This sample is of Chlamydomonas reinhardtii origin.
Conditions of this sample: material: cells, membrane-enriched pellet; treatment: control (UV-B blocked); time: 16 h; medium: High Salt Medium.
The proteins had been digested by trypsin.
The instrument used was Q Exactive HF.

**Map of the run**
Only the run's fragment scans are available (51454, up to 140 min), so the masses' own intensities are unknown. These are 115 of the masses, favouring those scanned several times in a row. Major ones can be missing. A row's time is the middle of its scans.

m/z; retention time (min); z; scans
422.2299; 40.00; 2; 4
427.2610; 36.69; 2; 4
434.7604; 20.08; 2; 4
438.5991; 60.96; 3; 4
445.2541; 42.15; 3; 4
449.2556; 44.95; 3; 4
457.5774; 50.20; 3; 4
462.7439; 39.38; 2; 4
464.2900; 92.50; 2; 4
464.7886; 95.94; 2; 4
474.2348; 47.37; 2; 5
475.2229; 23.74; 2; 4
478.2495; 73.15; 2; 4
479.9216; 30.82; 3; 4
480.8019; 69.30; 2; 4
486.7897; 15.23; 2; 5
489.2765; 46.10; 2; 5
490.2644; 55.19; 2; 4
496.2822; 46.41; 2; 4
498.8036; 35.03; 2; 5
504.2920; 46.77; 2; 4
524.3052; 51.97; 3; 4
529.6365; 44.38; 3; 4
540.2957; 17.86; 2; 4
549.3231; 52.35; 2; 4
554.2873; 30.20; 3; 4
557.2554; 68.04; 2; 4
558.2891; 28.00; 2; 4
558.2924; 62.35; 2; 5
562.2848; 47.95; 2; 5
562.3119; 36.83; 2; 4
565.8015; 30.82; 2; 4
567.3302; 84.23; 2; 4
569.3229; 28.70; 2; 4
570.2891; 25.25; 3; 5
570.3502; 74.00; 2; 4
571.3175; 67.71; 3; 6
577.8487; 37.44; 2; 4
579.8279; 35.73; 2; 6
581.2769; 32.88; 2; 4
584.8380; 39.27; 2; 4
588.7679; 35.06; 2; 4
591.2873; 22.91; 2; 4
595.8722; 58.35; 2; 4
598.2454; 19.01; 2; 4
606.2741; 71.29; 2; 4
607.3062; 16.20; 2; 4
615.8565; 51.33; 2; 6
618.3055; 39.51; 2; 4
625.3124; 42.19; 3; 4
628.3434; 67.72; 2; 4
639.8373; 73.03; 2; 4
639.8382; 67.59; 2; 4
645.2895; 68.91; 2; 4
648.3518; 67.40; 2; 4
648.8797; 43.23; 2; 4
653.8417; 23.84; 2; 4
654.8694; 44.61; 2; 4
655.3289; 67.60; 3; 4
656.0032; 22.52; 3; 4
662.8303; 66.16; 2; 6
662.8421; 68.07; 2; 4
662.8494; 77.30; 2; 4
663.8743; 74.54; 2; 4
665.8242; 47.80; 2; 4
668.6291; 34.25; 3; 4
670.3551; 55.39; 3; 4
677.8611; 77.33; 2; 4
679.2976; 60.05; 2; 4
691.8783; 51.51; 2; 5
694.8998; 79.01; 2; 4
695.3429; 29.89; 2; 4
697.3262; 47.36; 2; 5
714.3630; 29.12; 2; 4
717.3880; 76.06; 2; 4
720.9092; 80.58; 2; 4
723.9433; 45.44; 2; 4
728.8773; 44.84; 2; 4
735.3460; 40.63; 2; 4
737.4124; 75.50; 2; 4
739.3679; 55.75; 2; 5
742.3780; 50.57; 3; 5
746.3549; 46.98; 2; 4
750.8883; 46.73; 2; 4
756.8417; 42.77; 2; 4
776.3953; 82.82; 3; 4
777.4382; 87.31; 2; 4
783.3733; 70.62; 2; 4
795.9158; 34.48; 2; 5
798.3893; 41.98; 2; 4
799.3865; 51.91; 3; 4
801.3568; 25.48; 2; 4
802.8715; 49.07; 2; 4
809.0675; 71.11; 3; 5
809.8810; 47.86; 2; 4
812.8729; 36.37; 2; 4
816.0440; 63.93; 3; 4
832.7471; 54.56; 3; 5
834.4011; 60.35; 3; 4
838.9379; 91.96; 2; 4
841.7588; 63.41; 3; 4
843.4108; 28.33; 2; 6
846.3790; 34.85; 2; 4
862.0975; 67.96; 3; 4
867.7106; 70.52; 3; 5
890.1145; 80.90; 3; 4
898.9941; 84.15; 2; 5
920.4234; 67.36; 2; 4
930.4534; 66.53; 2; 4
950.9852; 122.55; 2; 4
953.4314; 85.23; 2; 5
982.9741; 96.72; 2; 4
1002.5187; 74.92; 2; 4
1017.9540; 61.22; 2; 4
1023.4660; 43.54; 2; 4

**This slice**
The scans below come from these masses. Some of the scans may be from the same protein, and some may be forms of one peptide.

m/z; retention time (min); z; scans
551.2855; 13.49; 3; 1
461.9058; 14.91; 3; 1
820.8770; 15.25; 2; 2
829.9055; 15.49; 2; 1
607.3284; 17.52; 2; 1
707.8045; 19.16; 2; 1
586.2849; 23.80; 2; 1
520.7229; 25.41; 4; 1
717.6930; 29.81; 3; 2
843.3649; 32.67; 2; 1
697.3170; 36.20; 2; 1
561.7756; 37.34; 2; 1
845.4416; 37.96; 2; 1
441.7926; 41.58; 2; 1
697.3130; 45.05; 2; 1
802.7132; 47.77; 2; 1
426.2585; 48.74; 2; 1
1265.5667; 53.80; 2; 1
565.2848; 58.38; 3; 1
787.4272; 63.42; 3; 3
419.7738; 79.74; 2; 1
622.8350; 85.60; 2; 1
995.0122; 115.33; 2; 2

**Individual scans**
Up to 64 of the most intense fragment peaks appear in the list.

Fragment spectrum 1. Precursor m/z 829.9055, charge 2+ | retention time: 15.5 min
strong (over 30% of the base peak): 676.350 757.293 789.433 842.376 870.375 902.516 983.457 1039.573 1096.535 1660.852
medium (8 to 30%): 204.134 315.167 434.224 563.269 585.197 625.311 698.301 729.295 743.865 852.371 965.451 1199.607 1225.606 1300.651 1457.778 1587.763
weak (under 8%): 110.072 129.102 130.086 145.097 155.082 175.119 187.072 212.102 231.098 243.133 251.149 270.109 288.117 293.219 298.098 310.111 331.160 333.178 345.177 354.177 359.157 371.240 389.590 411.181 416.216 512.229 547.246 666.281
Peptide candidates:
1. ATGETC(cam)HIIIETEGK (prob. 99%)
Source protein: Ferredoxin--NADP reductase, chloroplastic (PETH, P53991)
Labelled peaks: 870.38 (b8), 983.46 (b9), 1096.54 (b10), 1039.57 (y9), 902.52 (y8), 789.43 (y7), 757.29 (b7), 842.38 (a8), 676.35 (y6), 1199.61 (y10), 1587.76 (y14), 434.22 (y4), 1300.65 (y11), 563.27 (y5), 729.30 (a7), 204.13 (y2), 852.37 (b8-H2O), 965.45 (b9-H2O), 743.87 (y13(2+)), 315.17 (y3-H2O), 512.23 (int TC(cam)HI), 411.18 (int C(cam)HI), 333.18 (y3), 129.10 (y1-H2O), 359.16 (b4), 288.12 (int TGE), 416.22 (y4-H2O), 298.10 (int C(cam)H), 331.16 (a4), 270.11 (int TGE-H2O), 251.15 (int HI), 212.10 (b3-H2O), 187.07 (int GE), 130.09 (y1-NH3), 145.10 (a2), 243.13 (int IE), 231.10 (int ET), 110.07 (H immonium), 155.08 (b2-H2O)

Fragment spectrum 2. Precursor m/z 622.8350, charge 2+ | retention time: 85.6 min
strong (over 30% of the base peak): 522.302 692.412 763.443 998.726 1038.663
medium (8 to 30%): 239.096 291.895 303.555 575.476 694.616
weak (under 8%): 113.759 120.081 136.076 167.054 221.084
Peptide candidates:
1. (pyro)-QELQAAVSFLR (prob. 90%)
Source protein: Mitochondrial proton/calcium exchanger protein (CHLRE_15g639150v5, A0A2K3CWS2)
Labelled peaks: 763.44 (y7), 692.41 (y6), 522.30 (y4), 120.08 (F immonium)

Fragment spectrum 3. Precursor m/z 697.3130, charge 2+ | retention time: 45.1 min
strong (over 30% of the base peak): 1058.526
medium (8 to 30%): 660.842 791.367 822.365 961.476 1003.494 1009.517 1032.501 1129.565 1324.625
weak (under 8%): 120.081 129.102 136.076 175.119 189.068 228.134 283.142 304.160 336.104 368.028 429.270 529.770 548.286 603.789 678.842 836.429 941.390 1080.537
Peptide candidates:
1. GMM(ox)PGIQDMLER (prob. 85%)
Source protein: Ferredoxin--NADP reductase, chloroplastic (PETH, P53991)
Labelled peaks: 1058.53 (y9), 961.48 (y8), 791.37 (y6), 548.29 (y4), 175.12 (y1), 529.77 (y9(2+)), 189.07 (b2), 304.16 (y2), 336.10 (b3)

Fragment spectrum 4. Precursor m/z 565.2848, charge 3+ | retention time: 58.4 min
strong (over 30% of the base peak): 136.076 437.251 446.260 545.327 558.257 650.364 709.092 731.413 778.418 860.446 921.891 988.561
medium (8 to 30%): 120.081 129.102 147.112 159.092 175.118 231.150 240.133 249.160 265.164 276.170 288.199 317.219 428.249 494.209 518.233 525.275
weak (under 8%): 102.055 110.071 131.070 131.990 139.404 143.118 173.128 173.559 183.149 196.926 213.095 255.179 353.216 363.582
Peptide candidates:
1. EKGLNYEEWVEGLK (prob. 99%)
Source protein: Ferredoxin--NADP reductase, chloroplastic (PETH, P53991)
Labelled peaks: 860.45 (y7), 545.33 (y5), 731.41 (y6), 446.26 (y4), 136.08 (Y immonium), 317.22 (y3), 129.10 (y1-H2O), 428.25 (b4), 159.09 (W immonium), 240.13 (b2-H2O), 147.11 (y1), 102.06 (a1)

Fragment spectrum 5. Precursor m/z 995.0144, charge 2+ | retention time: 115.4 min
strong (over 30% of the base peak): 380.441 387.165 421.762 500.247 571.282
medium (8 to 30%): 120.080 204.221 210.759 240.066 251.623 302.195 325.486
Peptide candidates:
1. (pyro)-QAGFLAAAGLYALQNNVER (prob. 60%)
Source protein: Aromatic amino acid beta-eliminating lyase/threonine aldolase domain-containing protein (CHLRE_10g423550v5, A8ICF1), if the peptide is right
Labelled peaks: 500.25 (b5), 571.28 (b6), 387.17 (b4), 120.08 (F immonium)

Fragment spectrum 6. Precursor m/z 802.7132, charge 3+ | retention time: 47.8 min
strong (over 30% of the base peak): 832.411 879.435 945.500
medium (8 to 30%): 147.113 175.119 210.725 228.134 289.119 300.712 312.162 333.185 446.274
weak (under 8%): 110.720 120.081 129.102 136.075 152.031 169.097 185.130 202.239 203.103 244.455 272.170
Peptide candidates:
1. VQLAEAEAGTDC(cam)SQLEQELGTR picked at isotope +1 (prob. 90%)
Source protein: Uncharacterized protein (CHLRE_06g252850v5, A0A2K3DM22)
Labelled peaks: 832.41 (y7), 945.50 (y8), 446.27 (y4), 333.19 (y3), 175.12 (y1), 228.13 (b2), 185.13 (int LA)

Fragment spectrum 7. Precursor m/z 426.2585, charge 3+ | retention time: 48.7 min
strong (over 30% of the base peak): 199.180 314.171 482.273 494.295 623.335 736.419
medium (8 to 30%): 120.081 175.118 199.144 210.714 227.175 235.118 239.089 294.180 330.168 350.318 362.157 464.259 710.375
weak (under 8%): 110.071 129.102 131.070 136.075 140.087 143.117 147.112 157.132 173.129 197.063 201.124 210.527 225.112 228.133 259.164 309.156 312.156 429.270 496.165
Peptide candidates:
1. LIIGGIDIPHTK (prob. 90%)
Source protein: 2-C-methyl-D-erythritol 2,4-cyclodiphosphate synthase (CHLRE_12g503550v5, A8IJL3)
Labelled peaks: 482.27 (y4), 199.18 (a2), 710.38 (y6), 464.26 (y4-H2O), 227.18 (b2), 147.11 (y1), 129.10 (y1-H2O), 228.13 (int IGG), 110.07 (H immonium)

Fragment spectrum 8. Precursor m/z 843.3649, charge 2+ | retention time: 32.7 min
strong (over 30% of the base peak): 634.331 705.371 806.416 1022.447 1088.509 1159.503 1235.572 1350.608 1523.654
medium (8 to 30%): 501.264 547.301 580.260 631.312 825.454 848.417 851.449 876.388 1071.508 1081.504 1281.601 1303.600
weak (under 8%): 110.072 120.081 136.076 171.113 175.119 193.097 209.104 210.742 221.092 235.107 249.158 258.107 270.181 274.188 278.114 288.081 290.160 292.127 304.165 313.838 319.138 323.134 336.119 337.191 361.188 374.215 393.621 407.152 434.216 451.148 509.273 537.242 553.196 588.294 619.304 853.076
Peptide candidates:
1. YGDDFD(-h2o)GQTASLC(cam)VR (prob. 85%)
Source protein: a variant or close relative of Ferredoxin--NADP reductase, chloroplastic (PETH, P53991)
Labelled peaks: 1088.51 (y10), 1235.57 (y11), 806.42 (y7), 1350.61 (y12), 705.37 (y6), 634.33 (y5), 547.30 (y4), 434.22 (y3), 136.08 (Y immonium), 451.15 (b4), 175.12 (y1), 336.12 (b3), 221.09 (b2), 288.08 (int GDD), 120.08 (F immonium), 274.19 (y2), 193.10 (a2)

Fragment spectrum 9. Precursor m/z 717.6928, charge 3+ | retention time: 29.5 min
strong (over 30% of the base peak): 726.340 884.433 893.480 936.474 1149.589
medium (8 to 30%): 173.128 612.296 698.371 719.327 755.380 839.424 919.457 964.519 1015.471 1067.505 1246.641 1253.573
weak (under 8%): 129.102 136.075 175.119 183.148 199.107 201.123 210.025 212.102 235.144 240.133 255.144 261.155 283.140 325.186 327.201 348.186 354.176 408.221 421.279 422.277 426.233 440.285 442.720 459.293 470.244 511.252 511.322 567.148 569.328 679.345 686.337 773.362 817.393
Peptide candidates:
1. TVPTKLEEGEMPLNTYSNK (prob. 99%)
Source protein: Ferredoxin--NADP reductase, chloroplastic (PETH, P53991)
Labelled peaks: 936.47 (y8), 726.34 (y6), 1253.57 (y11), 919.46 (y8-NH3), 173.13 (a2), 839.42 (y7), 612.30 (y5), 698.37 (int PTKLEE), 511.25 (y4), 569.33 (int PTKLE), 201.12 (b2), 327.20 (int PTK), 348.19 (y3), 129.10 (y1-H2O), 440.29 (int PTKL), 426.23 (int PLNT), 325.19 (int PLN), 261.16 (y2), 136.08 (Y immonium), 199.11 (int PT)

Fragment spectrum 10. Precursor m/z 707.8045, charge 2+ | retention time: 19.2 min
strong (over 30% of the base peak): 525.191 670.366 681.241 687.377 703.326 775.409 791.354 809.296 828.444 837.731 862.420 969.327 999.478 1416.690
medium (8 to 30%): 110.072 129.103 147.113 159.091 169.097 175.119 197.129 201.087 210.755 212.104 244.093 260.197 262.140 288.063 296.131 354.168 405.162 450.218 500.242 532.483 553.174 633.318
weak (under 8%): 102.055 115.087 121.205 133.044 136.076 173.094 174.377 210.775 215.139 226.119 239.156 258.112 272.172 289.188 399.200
Peptide candidates:
1. C(pyrocam)GSQHQQC(cam)WLK (prob. 70%)
Source protein: Uncharacterized protein (CHLRE_01g032600v5, A0A2K3E6U0), if the peptide is right
Labelled peaks: 969.33 (b8), 999.48 (y7), 809.30 (b7), 862.42 (y6), 681.24 (b6), 553.17 (b5), 147.11 (y1), 129.10 (y1-H2O), 500.24 (y7(2+)), 110.07 (H immonium), 159.09 (W immonium), 260.20 (y2), 288.06 (b3), 133.04 (C(cam) immonium)

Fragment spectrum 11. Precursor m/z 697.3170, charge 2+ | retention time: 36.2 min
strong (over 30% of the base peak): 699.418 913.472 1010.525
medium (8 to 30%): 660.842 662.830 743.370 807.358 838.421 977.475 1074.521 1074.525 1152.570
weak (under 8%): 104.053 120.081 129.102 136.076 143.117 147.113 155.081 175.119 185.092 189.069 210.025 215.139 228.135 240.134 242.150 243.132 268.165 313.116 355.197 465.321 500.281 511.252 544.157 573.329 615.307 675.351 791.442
Peptide candidates:
1. GMMPGIQDM(ox)LER (prob. 90%)
Source protein: Ferredoxin--NADP reductase, chloroplastic (PETH, P53991)
Labelled peaks: 1010.53 (y9-CH4SO), 913.47 (y8-CH4SO), 1074.53 (y9), 743.37 (y6-CH4SO), 807.36 (y6), 977.48 (y8), 615.31 (y5-CH4SO), 175.12 (y1), 500.28 (y4-CH4SO), 189.07 (b2), 104.05 (M immonium)

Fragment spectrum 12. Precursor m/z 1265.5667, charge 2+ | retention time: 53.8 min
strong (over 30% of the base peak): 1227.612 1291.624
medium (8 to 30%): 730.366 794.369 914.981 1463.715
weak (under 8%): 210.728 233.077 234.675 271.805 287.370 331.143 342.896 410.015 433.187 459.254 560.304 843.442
Peptide candidates:
1. GLC(cam)SNFLC(cam)DATPGTEISM(ox)TGPTGK (prob. 90%)
Source protein: Ferredoxin--NADP reductase, chloroplastic (PETH, P53991)
Labelled peaks: 1291.62 (y13), 1227.61 (y13-CH4SO), 1463.72 (y15), 794.37 (y8), 560.30 (y6), 459.25 (y5), 331.14 (b3)

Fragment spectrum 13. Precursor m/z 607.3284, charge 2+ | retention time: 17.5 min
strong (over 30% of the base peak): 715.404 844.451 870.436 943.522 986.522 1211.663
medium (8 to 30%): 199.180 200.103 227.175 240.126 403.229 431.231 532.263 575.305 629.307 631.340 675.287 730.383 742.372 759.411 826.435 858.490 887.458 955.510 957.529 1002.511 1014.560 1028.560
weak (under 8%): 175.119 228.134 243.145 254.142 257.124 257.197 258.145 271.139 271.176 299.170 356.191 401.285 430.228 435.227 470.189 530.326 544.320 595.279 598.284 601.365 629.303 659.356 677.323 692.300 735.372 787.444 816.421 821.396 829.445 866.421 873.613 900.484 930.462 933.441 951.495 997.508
Peptide candidates:
1. AGAAVENAEIIR (prob. 99%)
Source protein: Mitochondrial proton/calcium exchanger protein (CHLRE_15g639150v5, A0A2K3CWS2)
Labelled peaks: 844.45 (y7), 943.52 (y8), 715.40 (y6), 1014.56 (y9), 826.44 (y7-H2O), 200.10 (b3), 271.14 (b4), 530.33 (y4), 601.37 (y5), 175.12 (y1), 243.15 (a4), 595.28 (b7-H2O), 401.29 (y3), 299.17 (int GAAV), 271.18 (y2-NH3)

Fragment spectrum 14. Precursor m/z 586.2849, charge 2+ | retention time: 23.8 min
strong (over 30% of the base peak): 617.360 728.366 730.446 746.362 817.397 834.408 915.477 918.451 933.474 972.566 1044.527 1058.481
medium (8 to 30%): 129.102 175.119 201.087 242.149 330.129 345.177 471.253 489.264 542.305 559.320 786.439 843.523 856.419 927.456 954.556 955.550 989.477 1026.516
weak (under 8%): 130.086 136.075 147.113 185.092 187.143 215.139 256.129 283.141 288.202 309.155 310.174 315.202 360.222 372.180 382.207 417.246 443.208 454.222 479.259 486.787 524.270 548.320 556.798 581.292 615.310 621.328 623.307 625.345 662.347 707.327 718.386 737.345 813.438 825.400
Peptide candidates:
1. IGSGEFGDVYK (prob. 90%)
Source protein: Protein kinase domain-containing protein (CHLRE_03g168150v5, A0A2K3DWW9)
Labelled peaks: 1058.48 (y10), 728.37 (y6), 129.10 (y1-H2O), 147.11 (y1), 136.08 (Y immonium), 581.29 (y5), 310.17 (y2), 524.27 (y4), 130.09 (y1-NH3)

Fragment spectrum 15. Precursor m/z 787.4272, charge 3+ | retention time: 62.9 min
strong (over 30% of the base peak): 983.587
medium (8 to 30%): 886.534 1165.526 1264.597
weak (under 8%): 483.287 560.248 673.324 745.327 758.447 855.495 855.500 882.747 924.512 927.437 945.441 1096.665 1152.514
Peptide candidates:
1. IPFWEGQSYGVIPPGTK(me3)INSK (prob. 30%)
Source protein: Ferredoxin--NADP reductase, chloroplastic (PETH, P53991), if the peptide is right
Labelled peaks: 983.59 (y9), 886.53 (y8), 1165.53 (b10), 1264.60 (b11), 1096.67 (y10), 927.44 (b8-H2O), 945.44 (b8), 560.25 (int PFWE), 745.33 (int PFWEGQ), 483.29 (y9-H2O(2+)), 673.32 (b5)

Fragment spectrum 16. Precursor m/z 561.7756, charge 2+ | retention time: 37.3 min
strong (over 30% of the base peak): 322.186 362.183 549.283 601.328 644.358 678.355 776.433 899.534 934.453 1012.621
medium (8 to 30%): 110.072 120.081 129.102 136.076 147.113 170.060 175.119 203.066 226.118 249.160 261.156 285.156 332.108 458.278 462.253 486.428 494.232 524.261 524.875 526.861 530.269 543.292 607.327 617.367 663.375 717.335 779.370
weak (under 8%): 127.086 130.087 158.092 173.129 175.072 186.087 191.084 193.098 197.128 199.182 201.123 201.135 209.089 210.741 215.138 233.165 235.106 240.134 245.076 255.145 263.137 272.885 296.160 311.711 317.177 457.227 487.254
Peptide candidates:
1. SDEIAIGDFR (prob. 99%)
Source protein: Protein kinase domain-containing protein (CHLRE_03g168150v5, A0A2K3DWW9)
Labelled peaks: 678.36 (y6), 322.19 (y2), 175.12 (y1), 494.23 (y4), 332.11 (b3), 203.07 (b2), 120.08 (F immonium), 175.07 (a2), 158.09 (y1-NH3)

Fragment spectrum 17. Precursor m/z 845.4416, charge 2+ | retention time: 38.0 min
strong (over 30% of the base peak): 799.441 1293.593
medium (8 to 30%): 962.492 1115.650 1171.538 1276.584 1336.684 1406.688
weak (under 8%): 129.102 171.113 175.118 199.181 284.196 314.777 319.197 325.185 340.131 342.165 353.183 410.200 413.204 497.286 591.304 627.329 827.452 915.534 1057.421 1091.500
Peptide candidates:
1. AVLIGC(cam)NYPGTNAALR (prob. 90%)
Source protein: Peptidase C14 caspase domain-containing protein (CHLRE_03g184700v5, A8IRH4)
Labelled peaks: 1293.59 (y12), 799.44 (y8), 1406.69 (y13), 962.49 (y9), 1276.58 (y12-NH3), 284.20 (b3), 171.11 (b2), 175.12 (y1)

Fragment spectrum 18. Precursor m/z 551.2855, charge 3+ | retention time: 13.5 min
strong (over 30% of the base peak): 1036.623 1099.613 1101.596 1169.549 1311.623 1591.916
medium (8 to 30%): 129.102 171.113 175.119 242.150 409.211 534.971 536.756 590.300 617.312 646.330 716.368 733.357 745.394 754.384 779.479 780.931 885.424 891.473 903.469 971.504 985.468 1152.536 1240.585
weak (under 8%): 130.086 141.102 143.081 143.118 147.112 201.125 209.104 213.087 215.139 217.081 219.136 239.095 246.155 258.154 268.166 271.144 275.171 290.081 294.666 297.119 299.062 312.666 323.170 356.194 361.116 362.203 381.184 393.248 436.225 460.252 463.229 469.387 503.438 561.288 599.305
Peptide candidates:
1. VAAVAAPPVDDDEARR (prob. 99%)
Source protein: Plus3 domain-containing protein (CHLRE_03g196450v5, A0A2K3DYN4)
Labelled peaks: 1169.55 (y10), 1311.62 (y12), 1240.59 (y11), 1152.54 (y10-NH3), 646.33 (y5), 536.76 (y9(2+)), 175.12 (y1), 171.11 (b2), 242.15 (b3), 143.12 (a2), 381.18 (y6(2+))

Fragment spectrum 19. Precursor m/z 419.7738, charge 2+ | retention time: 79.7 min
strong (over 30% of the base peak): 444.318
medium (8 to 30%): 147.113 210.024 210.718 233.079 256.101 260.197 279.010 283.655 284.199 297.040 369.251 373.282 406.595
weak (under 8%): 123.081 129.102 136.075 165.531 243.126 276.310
Peptide candidates:
1. (pyro)-QALVALLK (prob. 98%)
Source protein: Nucleoplasmin-like domain-containing protein (CHLRE_12g551050v5, A0A2K3D658)
Labelled peaks: 444.32 (y4), 373.28 (y3), 260.20 (y2), 284.20 (int ALV), 147.11 (y1), 129.10 (y1-H2O)

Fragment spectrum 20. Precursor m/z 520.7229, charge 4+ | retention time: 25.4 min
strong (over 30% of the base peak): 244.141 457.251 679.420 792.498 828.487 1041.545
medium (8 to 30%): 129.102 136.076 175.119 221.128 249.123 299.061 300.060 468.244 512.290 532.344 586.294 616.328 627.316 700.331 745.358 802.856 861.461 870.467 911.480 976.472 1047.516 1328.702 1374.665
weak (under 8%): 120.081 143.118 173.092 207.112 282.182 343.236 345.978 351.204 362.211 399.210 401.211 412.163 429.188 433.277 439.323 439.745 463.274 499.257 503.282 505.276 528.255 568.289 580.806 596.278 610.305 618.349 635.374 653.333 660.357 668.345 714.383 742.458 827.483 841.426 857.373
Peptide candidates:
1. AEDC(cam)DDAIREYDDLSHR (prob. 90%)
Source protein: Mitochondrial proton/calcium exchanger protein (CHLRE_15g639150v5, A0A2K3CWS2)
Labelled peaks: 1374.67 (y11), 136.08 (Y immonium), 745.36 (y12(2+)), 627.32 (y5), 175.12 (y1), 802.86 (y13(2+)), 512.29 (y4), 399.21 (y3), 173.09 (a2), 610.31 (y5-NH3)

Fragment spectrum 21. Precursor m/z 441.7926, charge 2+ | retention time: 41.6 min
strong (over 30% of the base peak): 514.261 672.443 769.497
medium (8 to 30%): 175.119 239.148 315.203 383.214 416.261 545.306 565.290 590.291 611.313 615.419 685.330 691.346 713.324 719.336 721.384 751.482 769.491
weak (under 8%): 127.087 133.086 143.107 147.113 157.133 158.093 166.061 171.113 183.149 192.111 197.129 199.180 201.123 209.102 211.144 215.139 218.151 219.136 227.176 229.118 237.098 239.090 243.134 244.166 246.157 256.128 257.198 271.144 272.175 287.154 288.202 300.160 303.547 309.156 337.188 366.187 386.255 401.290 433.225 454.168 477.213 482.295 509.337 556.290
Peptide candidates:
1. LPGTLLLR (prob. 99%)
Source protein: Uncharacterized protein (CHLRE_01g044400v5, A8HMW1)
Labelled peaks: 672.44 (y6), 769.49 (y7), 175.12 (y1), 615.42 (y5), 751.48 (y7-H2O), 482.30 (b5), 401.29 (y3), 183.15 (a2), 211.14 (b2), 288.20 (y2), 256.13 (int PGT), 158.09 (y1-NH3)

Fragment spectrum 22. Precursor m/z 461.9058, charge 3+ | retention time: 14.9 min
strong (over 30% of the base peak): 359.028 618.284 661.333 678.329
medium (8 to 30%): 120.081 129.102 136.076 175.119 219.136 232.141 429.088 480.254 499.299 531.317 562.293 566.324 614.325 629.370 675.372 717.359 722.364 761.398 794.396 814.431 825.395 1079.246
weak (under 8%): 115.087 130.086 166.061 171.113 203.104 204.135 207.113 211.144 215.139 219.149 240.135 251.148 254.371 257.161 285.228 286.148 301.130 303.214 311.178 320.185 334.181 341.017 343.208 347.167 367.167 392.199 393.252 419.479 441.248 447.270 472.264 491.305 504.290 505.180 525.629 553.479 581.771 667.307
Peptide candidates:
1. (fo)-HKPLYVGVDDGR (prob. 85%)
Source protein: ATP-dependent RNA helicase (CHLRE_07g314900v5, A0A2K3DIM4)
Labelled peaks: 618.28 (y6), 717.36 (y7), 136.08 (Y immonium), 175.12 (y1), 629.37 (int PLYVGV), 232.14 (y2), 504.29 (b4), 347.17 (y3), 301.13 (y6-NH3(2+)), 334.18 (b5(2+)), 166.06 (b1)

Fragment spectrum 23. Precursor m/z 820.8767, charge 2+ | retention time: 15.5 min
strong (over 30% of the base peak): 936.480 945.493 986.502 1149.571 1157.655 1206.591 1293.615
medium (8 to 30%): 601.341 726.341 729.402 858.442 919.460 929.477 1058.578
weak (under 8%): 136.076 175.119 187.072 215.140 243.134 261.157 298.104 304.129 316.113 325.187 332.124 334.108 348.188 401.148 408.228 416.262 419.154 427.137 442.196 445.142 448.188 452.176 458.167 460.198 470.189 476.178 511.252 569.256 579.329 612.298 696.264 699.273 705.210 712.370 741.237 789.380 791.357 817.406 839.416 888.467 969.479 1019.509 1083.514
Against scan 9, this peptide measures about 510.32 Da lighter. Recurring here: that scan's y2, y3, y4, y5, y6 and y8.
Peptide candidates:
1. LEEGEM(ox)PLNTYSNK (prob. 99%)
Source protein: Ferredoxin--NADP reductase, chloroplastic (PETH, P53991)
Labelled peaks: 936.48 (y8), 726.34 (y6), 919.46 (y8-NH3), 1019.51 (y9-CH4SO), 612.30 (y5), 1083.51 (y9), 243.13 (b2), 136.08 (Y immonium), 215.14 (a2), 348.19 (y3), 511.25 (y4), 261.16 (y2)

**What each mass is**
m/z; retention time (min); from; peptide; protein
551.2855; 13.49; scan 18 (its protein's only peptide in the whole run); VAAVAAPPVDDDEARR; Plus3 domain-containing protein (A0A2K3DYN4) (rests on one peptide)
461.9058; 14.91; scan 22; (fo)-HKPLYVGVDDGR; ATP-dependent RNA helicase (A0A2K3DIM4)
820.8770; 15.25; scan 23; LEEGEM(ox)PLNTYSNK; PETH
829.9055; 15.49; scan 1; ATGETC(cam)HIIIETEGK; PETH
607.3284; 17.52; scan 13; AGAAVENAEIIR; Mitochondrial proton/calcium exchanger protein (A0A2K3CWS2)
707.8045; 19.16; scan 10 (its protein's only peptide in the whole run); C(pyrocam)GSQHQQC(cam)WLK (uncertain); Uncharacterized protein (A0A2K3E6U0), if the peptide is right (rests on one peptide)
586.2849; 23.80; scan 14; IGSGEFGDVYK; Protein kinase domain-containing protein (A0A2K3DWW9)
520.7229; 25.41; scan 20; AEDC(cam)DDAIREYDDLSHR; Mitochondrial proton/calcium exchanger protein (A0A2K3CWS2)
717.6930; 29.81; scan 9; TVPTKLEEGEMPLNTYSNK; PETH
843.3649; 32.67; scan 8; YGDDFD(-h2o)GQTASLC(cam)VR; a variant or close relative of PETH
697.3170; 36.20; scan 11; GMMPGIQDM(ox)LER; PETH
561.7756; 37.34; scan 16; SDEIAIGDFR; Protein kinase domain-containing protein (A0A2K3DWW9)
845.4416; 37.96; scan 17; AVLIGC(cam)NYPGTNAALR; Peptidase C14 caspase domain-containing protein (A8IRH4)
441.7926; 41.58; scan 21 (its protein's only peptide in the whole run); LPGTLLLR; Uncharacterized protein (A8HMW1) (rests on one peptide)
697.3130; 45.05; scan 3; GMM(ox)PGIQDMLER; PETH
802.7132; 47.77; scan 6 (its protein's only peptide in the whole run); VQLAEAEAGTDC(cam)SQLEQELGTR picked at isotope +1; Uncharacterized protein (A0A2K3DM22) (rests on one peptide)
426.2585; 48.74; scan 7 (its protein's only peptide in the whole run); LIIGGIDIPHTK; 2-C-methyl-D-erythritol 2,4-cyclodiphosphate synthase (A8IJL3) (rests on one peptide)
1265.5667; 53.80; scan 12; GLC(cam)SNFLC(cam)DATPGTEISM(ox)TGPTGK; PETH
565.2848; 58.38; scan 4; EKGLNYEEWVEGLK; PETH
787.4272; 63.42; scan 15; IPFWEGQSYGVIPPGTK(me3)INSK (only a guess); PETH, if the peptide is right
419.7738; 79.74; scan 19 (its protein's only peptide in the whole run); (pyro)-QALVALLK; Nucleoplasmin-like domain-containing protein (A0A2K3D658) (rests on one peptide)
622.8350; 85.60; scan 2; (pyro)-QELQAAVSFLR; Mitochondrial proton/calcium exchanger protein (A0A2K3CWS2)
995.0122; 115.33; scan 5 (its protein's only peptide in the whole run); (pyro)-QAGFLAAAGLYALQNNVER (uncertain); Aromatic amino acid beta-eliminating lyase/threonine aldolase domain-containing protein (A8ICF1), if the peptide is right (rests on one peptide)

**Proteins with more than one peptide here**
- Scans 1, 3, 4, 8, 9, 11, 12 and 23: 7 peptides of Ferredoxin--NADP reductase, chloroplastic (PETH, P53991) or of its close relatives. Scan 15 may belong here too.
- Scans 2, 13 and 20: 3 peptides of Mitochondrial proton/calcium exchanger protein (CHLRE_15g639150v5, A0A2K3CWS2). These scans cover residues 118-134, 341-352 and 829-839 of its 932 residues.
- Scans 14 and 16: 2 peptides of Protein kinase domain-containing protein (CHLRE_03g168150v5, A0A2K3DWW9). These scans cover residues 169-179 and 195-204 of its 466 residues.